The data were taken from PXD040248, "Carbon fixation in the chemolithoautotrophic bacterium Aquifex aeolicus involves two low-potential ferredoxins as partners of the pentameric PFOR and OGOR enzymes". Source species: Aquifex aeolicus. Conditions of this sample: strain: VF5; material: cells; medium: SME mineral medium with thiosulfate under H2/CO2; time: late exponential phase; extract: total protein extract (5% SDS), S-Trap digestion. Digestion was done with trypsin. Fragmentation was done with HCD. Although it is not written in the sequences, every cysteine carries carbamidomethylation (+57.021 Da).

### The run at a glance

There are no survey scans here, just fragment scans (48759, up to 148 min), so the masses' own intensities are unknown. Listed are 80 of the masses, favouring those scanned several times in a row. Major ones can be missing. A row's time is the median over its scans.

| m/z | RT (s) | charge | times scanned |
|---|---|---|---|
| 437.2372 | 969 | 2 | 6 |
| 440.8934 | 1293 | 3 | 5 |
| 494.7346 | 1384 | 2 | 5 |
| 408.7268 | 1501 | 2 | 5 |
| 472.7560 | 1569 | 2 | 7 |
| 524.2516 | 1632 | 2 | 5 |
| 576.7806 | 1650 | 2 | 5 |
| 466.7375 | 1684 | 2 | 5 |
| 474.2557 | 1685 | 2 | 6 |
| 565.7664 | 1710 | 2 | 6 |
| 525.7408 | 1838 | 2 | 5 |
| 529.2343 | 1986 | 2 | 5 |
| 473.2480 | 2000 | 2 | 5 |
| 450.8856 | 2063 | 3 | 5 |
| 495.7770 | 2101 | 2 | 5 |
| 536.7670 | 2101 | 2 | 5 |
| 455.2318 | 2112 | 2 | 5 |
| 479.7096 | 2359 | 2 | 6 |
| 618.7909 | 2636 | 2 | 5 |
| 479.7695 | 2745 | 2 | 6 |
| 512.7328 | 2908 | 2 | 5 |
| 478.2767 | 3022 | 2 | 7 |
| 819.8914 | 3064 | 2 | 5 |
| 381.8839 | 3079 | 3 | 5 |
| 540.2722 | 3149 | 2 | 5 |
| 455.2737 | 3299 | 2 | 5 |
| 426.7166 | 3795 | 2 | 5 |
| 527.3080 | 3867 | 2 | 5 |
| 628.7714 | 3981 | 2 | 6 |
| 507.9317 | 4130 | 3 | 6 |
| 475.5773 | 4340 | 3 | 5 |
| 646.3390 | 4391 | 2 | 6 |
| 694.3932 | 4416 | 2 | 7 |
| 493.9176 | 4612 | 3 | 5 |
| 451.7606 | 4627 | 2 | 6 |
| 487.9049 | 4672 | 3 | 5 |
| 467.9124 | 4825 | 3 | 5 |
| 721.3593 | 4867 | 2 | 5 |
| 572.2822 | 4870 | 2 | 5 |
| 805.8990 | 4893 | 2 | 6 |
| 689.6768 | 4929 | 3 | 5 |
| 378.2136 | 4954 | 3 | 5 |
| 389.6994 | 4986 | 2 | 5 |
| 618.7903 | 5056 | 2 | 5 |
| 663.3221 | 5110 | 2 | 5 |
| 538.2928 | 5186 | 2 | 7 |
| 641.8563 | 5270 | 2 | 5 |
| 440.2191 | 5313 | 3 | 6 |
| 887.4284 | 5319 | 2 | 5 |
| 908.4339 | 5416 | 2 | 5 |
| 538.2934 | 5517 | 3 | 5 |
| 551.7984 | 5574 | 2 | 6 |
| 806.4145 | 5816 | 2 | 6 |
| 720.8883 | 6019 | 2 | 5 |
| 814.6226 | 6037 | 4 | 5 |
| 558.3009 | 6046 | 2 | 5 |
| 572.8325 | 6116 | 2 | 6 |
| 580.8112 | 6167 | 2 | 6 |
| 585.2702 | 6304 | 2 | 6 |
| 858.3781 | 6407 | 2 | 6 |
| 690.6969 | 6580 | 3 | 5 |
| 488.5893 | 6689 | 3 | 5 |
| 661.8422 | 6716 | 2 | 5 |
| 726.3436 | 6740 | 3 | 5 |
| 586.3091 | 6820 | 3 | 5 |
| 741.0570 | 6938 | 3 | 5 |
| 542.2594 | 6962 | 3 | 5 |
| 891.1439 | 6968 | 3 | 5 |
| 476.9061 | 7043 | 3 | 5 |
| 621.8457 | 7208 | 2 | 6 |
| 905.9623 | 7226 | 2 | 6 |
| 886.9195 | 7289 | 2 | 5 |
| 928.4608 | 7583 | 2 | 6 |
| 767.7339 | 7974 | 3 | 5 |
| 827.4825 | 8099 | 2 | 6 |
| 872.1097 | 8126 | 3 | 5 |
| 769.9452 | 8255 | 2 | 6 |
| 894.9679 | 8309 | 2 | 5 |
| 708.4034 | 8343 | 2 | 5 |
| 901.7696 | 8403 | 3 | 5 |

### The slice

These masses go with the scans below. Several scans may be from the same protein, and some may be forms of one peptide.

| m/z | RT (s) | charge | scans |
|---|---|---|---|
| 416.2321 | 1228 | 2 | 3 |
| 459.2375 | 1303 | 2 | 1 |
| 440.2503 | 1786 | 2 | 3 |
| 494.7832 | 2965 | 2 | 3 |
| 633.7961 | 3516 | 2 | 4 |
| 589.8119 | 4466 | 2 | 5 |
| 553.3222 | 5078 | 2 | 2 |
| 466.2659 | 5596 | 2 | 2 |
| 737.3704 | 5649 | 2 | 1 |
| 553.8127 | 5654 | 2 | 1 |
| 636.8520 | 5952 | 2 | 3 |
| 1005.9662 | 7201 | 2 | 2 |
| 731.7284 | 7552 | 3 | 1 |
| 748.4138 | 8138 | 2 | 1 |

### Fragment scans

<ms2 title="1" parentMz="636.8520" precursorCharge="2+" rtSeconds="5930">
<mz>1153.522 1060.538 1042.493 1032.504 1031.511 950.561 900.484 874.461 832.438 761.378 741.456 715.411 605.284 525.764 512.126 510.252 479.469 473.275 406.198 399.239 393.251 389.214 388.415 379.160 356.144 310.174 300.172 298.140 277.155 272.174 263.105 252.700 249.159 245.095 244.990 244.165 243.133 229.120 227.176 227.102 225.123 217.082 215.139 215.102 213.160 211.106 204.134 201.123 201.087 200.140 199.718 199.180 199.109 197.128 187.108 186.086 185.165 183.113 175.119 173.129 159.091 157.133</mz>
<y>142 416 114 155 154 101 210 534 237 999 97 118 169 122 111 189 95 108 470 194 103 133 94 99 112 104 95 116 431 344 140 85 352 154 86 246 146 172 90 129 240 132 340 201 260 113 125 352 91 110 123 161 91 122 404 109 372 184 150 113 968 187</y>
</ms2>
Best candidate: VLWIGVSEGANK [probable]
Matched peaks: 761.378: y8+ | 159.091: imm W | 874.461: y9+ | 1060.538: y10+ | 185.165: a2+ | 213.160: b2+ | 399.239: b3+ | 605.284: y6+ | 389.214: y4+

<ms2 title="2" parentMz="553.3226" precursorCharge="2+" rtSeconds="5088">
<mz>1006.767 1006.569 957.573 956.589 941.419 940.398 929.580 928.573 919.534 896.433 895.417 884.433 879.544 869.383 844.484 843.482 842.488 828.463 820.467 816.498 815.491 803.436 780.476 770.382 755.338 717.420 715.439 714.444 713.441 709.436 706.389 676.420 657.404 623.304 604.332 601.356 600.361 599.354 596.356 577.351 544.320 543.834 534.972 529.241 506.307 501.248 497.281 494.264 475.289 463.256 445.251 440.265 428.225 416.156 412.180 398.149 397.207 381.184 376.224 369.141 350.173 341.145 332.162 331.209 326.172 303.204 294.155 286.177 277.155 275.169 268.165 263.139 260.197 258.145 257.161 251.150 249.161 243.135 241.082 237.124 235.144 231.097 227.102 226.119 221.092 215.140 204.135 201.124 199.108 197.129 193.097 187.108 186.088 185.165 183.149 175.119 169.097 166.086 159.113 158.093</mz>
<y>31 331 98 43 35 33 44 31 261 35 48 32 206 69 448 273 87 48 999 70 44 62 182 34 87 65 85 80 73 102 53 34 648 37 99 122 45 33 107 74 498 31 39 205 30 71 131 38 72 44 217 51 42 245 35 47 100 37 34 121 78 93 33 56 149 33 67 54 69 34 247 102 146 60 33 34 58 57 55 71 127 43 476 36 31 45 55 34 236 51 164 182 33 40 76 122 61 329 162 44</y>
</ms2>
Best candidate: VSVYLVNGVR [confident]
Matched peaks: 820.467: y7+ | 657.404: y6+ | 544.320: y5+ | 1006.569: y9+ | 919.534: y8+ | 268.165: b3-H2O+ | 445.251: y4+ | 187.108: b2+ | 159.113: a2+ | 175.119: y1+ | 350.173: internal-SVY | 475.289: internal-VYLV | 803.436: y7-NH3+ | 169.097: b2-H2O+ | 331.209: y3+ | 286.177: b3+ | 158.093: y1-NH3+ | 463.256: internal-SVYL | 428.225: y4-NH3+ | 376.224: internal-VYL | 332.162: internal-SVY-H2O | 257.161: y2-NH3+

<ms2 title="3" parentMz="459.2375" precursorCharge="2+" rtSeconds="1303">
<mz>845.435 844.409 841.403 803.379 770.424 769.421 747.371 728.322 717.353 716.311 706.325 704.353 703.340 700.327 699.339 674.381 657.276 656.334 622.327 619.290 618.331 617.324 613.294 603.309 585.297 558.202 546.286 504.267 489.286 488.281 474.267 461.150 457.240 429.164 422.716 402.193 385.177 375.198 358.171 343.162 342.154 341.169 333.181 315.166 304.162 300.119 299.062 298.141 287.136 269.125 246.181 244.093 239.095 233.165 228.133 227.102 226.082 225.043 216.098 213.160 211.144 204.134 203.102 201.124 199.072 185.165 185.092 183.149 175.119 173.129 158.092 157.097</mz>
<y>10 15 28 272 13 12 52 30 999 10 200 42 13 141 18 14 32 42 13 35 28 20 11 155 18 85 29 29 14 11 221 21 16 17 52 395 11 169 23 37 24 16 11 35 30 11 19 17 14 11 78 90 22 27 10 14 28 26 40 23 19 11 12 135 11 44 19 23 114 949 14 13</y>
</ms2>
Best candidate: SINEVAER [confident]
Matched peaks: 717.353: y6+ | 173.129: a2+ | 474.267: y4+ | 375.198: y3+ | 603.309: y5+ | 700.327: y6-NH3+ | 201.124: b2+ | 175.119: y1+ | 244.093: internal-NE | 216.098: internal-NE-CO | 343.162: internal-NEV | 315.166: b3+ | 304.162: y2+ | 226.082: internal-NE-H2O | 358.171: y3-NH3+ | 699.339: y6-H2O+ | 585.297: y5-H2O+ | 298.141: b3-NH3+ | 457.240: y4-NH3+ | 158.092: y1-NH3+ | 287.136: y2-NH3+ | 228.133: internal-IN
Likely co-fragmented peptide: IPSDEEVK/2 at m/z 458.73, with 211.144: b2+ | 246.181: y2+ | 504.267: y4+ | 619.290: y5+ | 706.325: y6+ | 803.379: y7+

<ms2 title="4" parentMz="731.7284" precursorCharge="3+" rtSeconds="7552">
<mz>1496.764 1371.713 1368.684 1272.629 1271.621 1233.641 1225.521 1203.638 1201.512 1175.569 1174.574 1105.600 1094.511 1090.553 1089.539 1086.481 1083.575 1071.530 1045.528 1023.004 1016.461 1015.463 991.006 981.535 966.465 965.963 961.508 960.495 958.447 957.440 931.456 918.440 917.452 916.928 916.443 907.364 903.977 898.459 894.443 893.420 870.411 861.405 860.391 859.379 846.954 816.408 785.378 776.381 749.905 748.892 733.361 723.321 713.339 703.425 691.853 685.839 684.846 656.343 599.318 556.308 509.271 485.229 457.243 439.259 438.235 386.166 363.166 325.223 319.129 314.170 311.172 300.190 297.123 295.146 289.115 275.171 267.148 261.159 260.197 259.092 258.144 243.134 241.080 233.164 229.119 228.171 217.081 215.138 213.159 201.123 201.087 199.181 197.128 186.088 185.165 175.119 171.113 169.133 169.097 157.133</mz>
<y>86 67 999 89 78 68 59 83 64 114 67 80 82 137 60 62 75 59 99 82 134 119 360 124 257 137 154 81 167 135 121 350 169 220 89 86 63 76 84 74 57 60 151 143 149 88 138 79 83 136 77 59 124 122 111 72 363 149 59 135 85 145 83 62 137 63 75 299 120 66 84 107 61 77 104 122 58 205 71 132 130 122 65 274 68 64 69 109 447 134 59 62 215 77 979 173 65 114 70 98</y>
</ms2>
Best candidate: VISSNPVKPPEFIEFAYQK [probable]
Matched peaks: 1368.684: y11+ | 185.165: a2+ | 213.159: b2+ | 684.846: y11++ | 991.006: y17++ | 325.223: internal-PVK | 656.343: y5+ | 846.954: y14++ | 785.378: y6+ | 438.235: y3+ | 748.892: y12++ | 258.144: y2-NH3+ | 275.171: y2+ | 300.190: b3+ | 289.115: internal-SSN | 1045.528: y8+ | 1272.629: y10+ M+1 | 1496.764: y12+ | 509.271: y4+ | 311.172: internal-NPV | 1271.621: y10+ | 898.459: y7+ | 363.166: internal-AYQ | 1174.574: y9+ | 386.166: internal-SSNP | 903.977: y15++

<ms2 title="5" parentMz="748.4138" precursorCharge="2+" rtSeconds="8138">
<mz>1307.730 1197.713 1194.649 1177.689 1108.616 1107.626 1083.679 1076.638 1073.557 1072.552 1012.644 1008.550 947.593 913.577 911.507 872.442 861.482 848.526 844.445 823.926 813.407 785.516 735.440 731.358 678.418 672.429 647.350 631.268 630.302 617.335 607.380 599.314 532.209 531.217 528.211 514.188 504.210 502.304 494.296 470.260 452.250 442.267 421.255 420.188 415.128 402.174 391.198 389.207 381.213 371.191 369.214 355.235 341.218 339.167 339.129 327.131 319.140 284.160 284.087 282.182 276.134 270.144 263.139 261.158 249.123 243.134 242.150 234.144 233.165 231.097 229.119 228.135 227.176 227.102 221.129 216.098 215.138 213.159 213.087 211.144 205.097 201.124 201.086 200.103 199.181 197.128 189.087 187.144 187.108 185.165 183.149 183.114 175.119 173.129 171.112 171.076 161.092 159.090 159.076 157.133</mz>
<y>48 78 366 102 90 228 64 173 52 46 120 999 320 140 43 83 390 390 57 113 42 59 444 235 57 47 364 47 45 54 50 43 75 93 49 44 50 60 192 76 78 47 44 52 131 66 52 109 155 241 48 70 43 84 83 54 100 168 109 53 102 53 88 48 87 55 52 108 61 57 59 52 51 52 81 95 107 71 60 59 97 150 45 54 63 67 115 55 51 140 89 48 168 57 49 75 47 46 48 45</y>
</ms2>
Best candidate: FGNTEVIGAILFSK [confident]
Matched peaks: 735.440: y7+ | 848.526: y8+ | 947.593: y9+ | 494.296: y4+ | 1076.638: y10+ | 381.213: y3+ | 234.144: y2+ | 1177.689: y11+ | 319.140: b3+ | 205.097: b2+ | 531.217: b5-H2O+ | 532.209: b5-NH3+ | 355.235: internal-IGAI | 402.174: b4-H2O+ | 678.418: y6+ | 242.150: internal-IGA | 420.188: b4+ | 607.380: y5+ | 631.268: b6-NH3+ | 341.218: internal-VIGA
Likely co-fragmented peptide: TSLSVFLTPEFVR/2 at m/z 748.41, with 175.119: y1+ | 189.087: b2+ | 421.255: y3+ | 647.350: y5+ | 861.482: y7+ | 1008.550: y8+ | 1107.626: y9+ | 1194.649: y10+ | 1307.730: y11+

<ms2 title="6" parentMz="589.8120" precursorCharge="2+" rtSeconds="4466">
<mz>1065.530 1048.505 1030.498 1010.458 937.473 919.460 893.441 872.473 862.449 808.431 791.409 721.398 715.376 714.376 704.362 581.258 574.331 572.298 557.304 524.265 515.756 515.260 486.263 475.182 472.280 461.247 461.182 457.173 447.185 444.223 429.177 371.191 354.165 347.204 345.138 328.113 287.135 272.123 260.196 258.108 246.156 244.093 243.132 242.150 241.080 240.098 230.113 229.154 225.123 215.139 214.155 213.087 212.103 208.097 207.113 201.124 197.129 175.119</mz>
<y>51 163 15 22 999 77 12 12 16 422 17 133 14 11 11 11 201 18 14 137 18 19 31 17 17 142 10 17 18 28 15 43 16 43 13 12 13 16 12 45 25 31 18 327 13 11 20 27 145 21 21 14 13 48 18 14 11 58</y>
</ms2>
Best candidate: LQESFLNTAR [confident]
Matched peaks: 937.473: y8+ | 808.431: y7+ | 242.150: b2+ | 574.331: y5+ | 1048.505: y9-NH3+ | 225.123: b2-NH3+ | 461.247: y4+ | 524.265: y9-H2O++ | 721.398: y6+ | 919.460: y8-H2O+ | 175.119: y1+ | 1065.530: y9+ | 258.108: internal-QE | 371.191: b3+ | 347.204: y3+ | 444.223: y4-NH3+ | 246.156: y2+ | 214.155: a2+ | 230.113: internal-QE-CO | 791.409: y7-NH3+ | 354.165: b3-NH3+ | 557.304: y5-NH3+ | 345.138: internal-QES | 287.135: internal-NTA | 240.098: internal-QE-H2O

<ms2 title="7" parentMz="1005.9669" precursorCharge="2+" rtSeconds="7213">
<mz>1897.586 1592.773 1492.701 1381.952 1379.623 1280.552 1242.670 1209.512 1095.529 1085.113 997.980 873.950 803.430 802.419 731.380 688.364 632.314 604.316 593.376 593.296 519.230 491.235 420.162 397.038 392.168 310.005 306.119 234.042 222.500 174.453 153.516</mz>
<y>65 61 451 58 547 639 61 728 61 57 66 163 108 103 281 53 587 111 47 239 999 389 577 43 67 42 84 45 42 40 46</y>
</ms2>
Best candidate: none found

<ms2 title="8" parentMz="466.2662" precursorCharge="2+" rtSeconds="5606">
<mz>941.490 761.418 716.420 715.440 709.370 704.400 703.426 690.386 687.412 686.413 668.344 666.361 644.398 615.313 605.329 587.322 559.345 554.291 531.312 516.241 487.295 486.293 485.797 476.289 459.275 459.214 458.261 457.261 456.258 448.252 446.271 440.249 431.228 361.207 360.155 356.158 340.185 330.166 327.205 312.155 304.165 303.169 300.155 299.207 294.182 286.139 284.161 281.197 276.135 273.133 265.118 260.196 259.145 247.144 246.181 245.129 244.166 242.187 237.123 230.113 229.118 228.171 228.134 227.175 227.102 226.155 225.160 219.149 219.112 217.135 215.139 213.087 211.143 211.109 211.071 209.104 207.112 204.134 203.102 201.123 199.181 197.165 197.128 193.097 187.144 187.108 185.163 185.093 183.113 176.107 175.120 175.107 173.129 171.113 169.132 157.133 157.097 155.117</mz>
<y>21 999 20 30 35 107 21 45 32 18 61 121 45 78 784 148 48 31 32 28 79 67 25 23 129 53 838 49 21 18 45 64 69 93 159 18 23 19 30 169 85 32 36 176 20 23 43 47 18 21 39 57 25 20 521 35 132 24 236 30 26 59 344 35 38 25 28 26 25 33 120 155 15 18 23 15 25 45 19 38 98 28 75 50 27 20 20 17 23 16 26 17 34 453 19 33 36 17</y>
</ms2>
Best candidate: GLGVFPDVK [confident]
Matched peaks: 761.418: y7+ | 458.261: y4+ | 605.329: y5+ | 246.181: y2+ | 171.113: b2+ | 228.134: b3+ | 299.207: a4+ | 312.155: internal-PDV | 360.155: internal-FPD | 213.087: internal-PD | 587.322: y5-H2O+ | 704.400: y6+ | 361.207: y3+ | 304.165: internal-GVF | 440.249: y4-H2O+ | 668.344: b7-H2O+ | 228.171: y2-H2O+ | 457.261: prec-H2O++ | 157.097: internal-GV | 245.129: internal-FP | 217.135: internal-FP-CO | 303.169: y5++ | 327.205: b4+ | 219.149: internal-VF-CO | 456.258: b5-H2O+ | 247.144: internal-VF | 185.093: internal-PD-CO

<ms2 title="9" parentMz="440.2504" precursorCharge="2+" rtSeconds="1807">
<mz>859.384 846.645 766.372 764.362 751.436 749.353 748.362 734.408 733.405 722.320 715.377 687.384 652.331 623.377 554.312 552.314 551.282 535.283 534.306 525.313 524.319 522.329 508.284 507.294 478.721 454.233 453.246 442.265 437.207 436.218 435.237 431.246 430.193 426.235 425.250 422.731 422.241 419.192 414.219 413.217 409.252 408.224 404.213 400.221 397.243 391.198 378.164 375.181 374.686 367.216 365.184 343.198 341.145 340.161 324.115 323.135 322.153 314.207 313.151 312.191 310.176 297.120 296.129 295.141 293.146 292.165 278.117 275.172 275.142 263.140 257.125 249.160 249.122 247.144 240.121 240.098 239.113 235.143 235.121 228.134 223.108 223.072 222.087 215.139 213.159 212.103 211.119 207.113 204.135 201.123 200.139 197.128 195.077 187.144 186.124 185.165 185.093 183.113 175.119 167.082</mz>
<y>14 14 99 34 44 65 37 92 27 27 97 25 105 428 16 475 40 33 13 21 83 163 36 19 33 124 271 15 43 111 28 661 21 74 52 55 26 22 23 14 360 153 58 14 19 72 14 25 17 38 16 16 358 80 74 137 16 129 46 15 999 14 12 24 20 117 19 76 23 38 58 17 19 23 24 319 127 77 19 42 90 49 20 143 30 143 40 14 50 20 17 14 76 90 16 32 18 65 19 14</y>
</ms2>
Best candidate: QQTLVYK [confident]
Matched peaks: 310.176: y2+ | 431.246: prec-H2O++ | 552.314: b5-H2O+ | 623.377: y5+ | 341.145: b3-NH3+ | 240.098: b2-NH3+ | 453.246: b4-H2O+ | 522.329: y4+ | 215.139: internal-TL | 314.207: internal-TLV | 239.113: b2-H2O+ | 454.233: b4-NH3+ | 292.165: y2-H2O+ | 715.377: b6-H2O+ | 734.408: y6-NH3+ | 187.144: internal-TL-CO | 340.161: b3-H2O+ | 235.143: internal-VY-CO | 257.125: b2+ | 751.436: y6+ | 367.216: y6-H2O++ | 263.140: internal-VY | 185.165: internal-LV-CO | 213.159: internal-LV | 293.146: y2-NH3+ | 343.198: internal-QTL | 312.191: y5++ | 442.265: internal-QTLV | 197.128: internal-TL-H2O

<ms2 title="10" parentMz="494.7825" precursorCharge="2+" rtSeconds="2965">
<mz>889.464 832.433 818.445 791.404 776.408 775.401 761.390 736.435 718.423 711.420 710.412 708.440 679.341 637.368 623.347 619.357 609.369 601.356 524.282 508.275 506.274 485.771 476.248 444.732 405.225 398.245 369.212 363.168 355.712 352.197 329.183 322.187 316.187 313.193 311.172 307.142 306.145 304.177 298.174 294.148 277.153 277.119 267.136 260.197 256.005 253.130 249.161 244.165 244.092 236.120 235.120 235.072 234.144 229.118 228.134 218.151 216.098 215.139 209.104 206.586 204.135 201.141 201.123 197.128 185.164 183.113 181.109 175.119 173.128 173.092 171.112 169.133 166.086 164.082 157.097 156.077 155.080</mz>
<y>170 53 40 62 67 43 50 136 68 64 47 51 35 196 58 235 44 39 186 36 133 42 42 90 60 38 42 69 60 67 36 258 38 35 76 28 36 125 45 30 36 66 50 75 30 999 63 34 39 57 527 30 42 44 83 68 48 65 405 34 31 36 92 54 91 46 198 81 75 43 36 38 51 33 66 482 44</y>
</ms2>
Best candidate: HAITTIVPH [confident]
Matched peaks: 253.130: y2+ | 235.120: y2-H2O+ | 156.077: y1+ | 209.104: b2+ | 322.187: b3+ | 619.357: b6-H2O+ | 181.109: a2+ | 637.368: b6+ | 524.282: b5+ | 736.435: b7+ | 506.274: b5-H2O+ | 304.177: b3-H2O+ | 718.423: b7-H2O+ | 352.197: y3+ | 215.139: internal-IT | 405.225: b4-H2O+ | 197.128: internal-VP | 708.440: a7+ | 298.174: internal-ITT-H2O | 609.369: a6+ | 316.187: internal-ITT | 169.133: internal-VP-CO

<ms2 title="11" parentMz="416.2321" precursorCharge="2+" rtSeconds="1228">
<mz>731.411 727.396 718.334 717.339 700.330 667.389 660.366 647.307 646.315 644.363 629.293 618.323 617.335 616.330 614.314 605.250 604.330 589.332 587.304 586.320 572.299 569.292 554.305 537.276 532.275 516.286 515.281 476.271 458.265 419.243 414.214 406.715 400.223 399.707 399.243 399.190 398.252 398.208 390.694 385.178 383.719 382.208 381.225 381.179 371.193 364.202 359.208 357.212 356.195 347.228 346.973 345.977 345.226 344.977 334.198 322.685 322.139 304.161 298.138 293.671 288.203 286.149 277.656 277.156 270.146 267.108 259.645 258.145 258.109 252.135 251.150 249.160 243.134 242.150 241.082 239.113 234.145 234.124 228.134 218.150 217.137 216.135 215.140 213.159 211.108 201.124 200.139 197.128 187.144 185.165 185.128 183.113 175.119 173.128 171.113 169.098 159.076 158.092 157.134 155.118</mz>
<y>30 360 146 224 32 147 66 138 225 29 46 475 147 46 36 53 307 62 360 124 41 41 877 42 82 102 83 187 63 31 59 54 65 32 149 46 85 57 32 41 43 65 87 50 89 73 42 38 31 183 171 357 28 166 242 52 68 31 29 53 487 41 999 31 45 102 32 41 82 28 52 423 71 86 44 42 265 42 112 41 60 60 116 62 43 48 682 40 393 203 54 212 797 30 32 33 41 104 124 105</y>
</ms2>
Best candidate: NLQEISK [probable]
Matched peaks: 200.139: a2+ | 587.304: y5-NH3+ | 604.330: y5+ | 234.145: y2+ | 476.271: y4+ | 347.228: y3+ | 586.320: y5-H2O+ | 228.134: b2+ | 458.265: y4-H2O+ | 216.135: y2-H2O+ | 211.108: b2-NH3+ | 359.208: y6++ | 356.195: b3+

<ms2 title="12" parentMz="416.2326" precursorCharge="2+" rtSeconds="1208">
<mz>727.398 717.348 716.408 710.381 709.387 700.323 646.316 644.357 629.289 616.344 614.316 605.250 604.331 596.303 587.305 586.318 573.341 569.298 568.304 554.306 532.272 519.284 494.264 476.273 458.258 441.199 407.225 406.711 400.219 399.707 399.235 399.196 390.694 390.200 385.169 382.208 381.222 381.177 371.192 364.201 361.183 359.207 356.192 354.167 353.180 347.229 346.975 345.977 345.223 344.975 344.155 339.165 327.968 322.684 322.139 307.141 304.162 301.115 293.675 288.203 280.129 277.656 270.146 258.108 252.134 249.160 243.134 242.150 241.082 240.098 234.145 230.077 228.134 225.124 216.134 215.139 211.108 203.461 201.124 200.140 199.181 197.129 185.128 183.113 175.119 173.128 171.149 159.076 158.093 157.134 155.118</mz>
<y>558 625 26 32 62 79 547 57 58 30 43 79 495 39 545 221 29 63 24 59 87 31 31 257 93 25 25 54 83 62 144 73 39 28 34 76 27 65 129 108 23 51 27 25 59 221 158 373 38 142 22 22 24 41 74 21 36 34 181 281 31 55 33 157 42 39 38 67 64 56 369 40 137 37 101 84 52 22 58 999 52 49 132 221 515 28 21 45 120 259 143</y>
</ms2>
The same precursor as scan 11 and at about the same time. The peaks in common include scan 11's b2+, b3+, y2+, y3+, y4+, y5+ and y6++.
Best candidate: NLQEISK [confident]
Matched peaks: 200.140: a2+ | 587.305: y5-NH3+ | 604.331: y5+ | 234.145: y2+ | 476.273: y4+ | 347.229: y3+ | 586.318: y5-H2O+ | 228.134: b2+ | 371.192: internal-LQE | 216.134: y2-H2O+ | 458.258: y4-H2O+ | 353.180: internal-LQE-H2O | 211.108: b2-NH3+ | 359.207: y6++ | 356.192: b3+ | 407.225: prec-H2O++ | 339.165: b3-NH3+

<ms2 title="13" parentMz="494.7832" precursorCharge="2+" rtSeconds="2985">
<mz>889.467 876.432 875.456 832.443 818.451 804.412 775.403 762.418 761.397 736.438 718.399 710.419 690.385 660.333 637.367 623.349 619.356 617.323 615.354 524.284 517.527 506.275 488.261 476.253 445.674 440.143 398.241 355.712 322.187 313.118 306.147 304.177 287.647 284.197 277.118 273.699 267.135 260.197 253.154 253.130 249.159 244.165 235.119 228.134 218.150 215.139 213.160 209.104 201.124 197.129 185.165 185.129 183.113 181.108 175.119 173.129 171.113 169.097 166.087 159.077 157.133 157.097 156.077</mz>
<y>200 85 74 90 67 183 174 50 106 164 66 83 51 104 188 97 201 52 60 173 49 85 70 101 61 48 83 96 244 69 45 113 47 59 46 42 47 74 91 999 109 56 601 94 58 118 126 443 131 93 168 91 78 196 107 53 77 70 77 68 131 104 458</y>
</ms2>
The same precursor as scan 10 and at about the same time. The peaks in common include that scan's b2+, b3+, b5+, b6+, b7+, y1+ and y2+.
Best candidate: HAITTIVPH [confident]
Matched peaks: 253.130: y2+ | 235.119: y2-H2O+ | 156.077: y1+ | 209.104: b2+ | 322.187: b3+ | 619.356: b6-H2O+ | 181.108: a2+ | 637.367: b6+ | 524.284: b5+ | 736.438: b7+ | 304.177: b3-H2O+ | 506.275: b5-H2O+

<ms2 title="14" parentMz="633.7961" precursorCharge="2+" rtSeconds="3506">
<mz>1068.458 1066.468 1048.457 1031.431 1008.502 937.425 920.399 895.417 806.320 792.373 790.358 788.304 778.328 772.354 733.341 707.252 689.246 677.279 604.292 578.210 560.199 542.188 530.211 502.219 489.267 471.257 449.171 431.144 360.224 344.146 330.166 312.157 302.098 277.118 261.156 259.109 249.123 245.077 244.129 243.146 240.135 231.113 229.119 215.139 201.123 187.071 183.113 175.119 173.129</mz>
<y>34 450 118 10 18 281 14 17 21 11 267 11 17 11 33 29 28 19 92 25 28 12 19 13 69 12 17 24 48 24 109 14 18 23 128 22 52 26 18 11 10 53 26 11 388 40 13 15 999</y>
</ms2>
Best candidate: TVEFGEDEVNK [confident]
Matched peaks: 173.129: a2+ | 1066.468: y9+ | 201.123: b2+ | 937.425: y8+ | 790.358: y7+ | 261.156: y2+ | 1048.457: y9-H2O+ | 330.166: b3+ | 604.292: y5+ | 489.267: y4+ | 249.123: internal-EF-CO | 360.224: y3+ | 187.071: internal-GE | 733.341: y6+ | 229.119: internal-VE | 245.077: internal-ED | 431.144: internal-GEDE | 344.146: internal-DEV | 277.118: internal-EF | 259.109: internal-EF-H2O | 244.129: y2-NH3+ | 302.098: internal-GED | 778.328: b7+ | 920.399: y8-NH3+ | 312.157: b3-H2O+ | 183.113: b2-H2O+ | 471.257: y4-H2O+ | 243.146: y2-H2O+ | 772.354: y7-H2O+

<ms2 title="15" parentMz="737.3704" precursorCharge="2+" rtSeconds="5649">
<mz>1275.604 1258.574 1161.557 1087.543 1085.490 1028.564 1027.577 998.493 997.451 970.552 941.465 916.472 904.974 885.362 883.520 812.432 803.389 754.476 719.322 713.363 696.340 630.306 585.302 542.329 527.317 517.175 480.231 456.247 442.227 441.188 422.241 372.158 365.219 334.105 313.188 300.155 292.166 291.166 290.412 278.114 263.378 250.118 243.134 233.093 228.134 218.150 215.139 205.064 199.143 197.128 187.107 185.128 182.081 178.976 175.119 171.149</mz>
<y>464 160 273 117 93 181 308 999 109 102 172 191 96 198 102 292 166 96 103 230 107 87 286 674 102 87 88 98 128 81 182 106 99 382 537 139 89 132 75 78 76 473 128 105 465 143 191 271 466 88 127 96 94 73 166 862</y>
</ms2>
Best candidate: VVNYGEVQYGFAK [confident]
Matched peaks: 998.493: y9+ | 171.149: a2+ | 313.188: b3+ | 250.118: internal-NY-CO | 199.143: b2+ | 228.134: internal-VQ | 1275.604: y11+ | 812.432: y7+ | 585.302: y5+ | 1161.557: y10+ | 713.363: y6+ | 422.241: y4+ | 941.465: y8+ | 1258.574: y11-NH3+ | 218.150: y2+ | 696.340: y6-NH3+ | 365.219: y3+ | 278.114: internal-NY

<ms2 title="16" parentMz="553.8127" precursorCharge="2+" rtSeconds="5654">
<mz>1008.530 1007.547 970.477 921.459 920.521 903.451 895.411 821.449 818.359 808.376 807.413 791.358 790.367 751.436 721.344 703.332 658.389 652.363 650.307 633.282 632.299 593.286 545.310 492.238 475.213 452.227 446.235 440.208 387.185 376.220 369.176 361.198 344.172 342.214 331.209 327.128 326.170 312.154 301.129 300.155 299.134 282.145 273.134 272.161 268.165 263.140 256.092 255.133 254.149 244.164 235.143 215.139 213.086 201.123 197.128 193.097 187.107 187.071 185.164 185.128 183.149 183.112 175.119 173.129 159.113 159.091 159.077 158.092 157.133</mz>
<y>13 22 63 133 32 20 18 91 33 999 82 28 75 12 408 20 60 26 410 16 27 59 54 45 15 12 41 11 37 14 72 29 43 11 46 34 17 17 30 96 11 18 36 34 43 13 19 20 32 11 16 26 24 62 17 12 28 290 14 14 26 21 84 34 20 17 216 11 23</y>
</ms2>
Relative to scan 2, the neutral mass is about 0.98 Da heavier. Recurring here: scan 2's b2+, y1+ and y3+. Shifted by that mass: that scan's y4+ to 446.235, y5+ to 545.310, y6+ to 658.389, y7+ to 821.449, y8+ to 920.521.
Best candidate: VSVYLVN[+0.9840]GVR [probable]
Matched peaks: 821.449: y7+ | 175.119: y1+ | 658.389: y6+ | 545.310: y5+ | 331.209: y3+ | 268.165: b3-H2O+ | 446.235: y4+ | 920.521: y8+ | 187.107: b2+ | 1007.547: y9+ | 159.113: a2+ | 158.092: y1-NH3+

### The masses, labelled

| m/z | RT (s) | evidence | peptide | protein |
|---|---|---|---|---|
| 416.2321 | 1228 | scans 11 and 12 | NLQEISK | aq_768 |
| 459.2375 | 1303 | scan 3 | SINEVAER | aq_768 |
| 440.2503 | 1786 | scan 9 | QQTLVYK | hfq |
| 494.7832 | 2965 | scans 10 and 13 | HAITTIVPH | hfq |
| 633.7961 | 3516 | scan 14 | TVEFGEDEVNK | aq_768 |
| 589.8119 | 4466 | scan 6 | LQESFLNTAR | hfq |
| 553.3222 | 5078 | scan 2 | VSVYLVNGVR | hfq |
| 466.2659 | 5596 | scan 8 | GLGVFPDVK | aq_768 |
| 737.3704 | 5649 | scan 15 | VVNYGEVQYGFAK | speC |
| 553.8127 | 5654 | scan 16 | VSVYLVN[+0.9840]GVR | hfq |
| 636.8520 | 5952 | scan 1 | VLWIGVSEGANK | aq_768 |
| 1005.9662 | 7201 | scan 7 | not assigned | - |
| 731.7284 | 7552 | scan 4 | VISSNPVKPPEFIEFAYQK | speC |
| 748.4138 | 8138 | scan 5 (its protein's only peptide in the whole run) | FGNTEVIGAILFSK | nuoJ2 (rests on one peptide) |

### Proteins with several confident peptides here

- Scans 1, 3, 8, 11, 12 and 14: 5 peptides of RNA 2',3'-cyclic phosphodiesterase (aq_768, O66967). These scans cover residues 15-22, 62-68, 79-87, 91-102 and 153-163 of its 188 residues.
- Scans 2, 6, 9, 10, 13 and 16: 4 peptides of RNA-binding protein Hfq (hfq, O66512). These scans cover residues 5-14, 20-29 and 49-64 of its 80 residues.
- Scans 4 and 15: 2 peptides of ornithine decarboxylase (speC, O66940). These scans cover residues 4-16 and 109-127 of its 390 residues.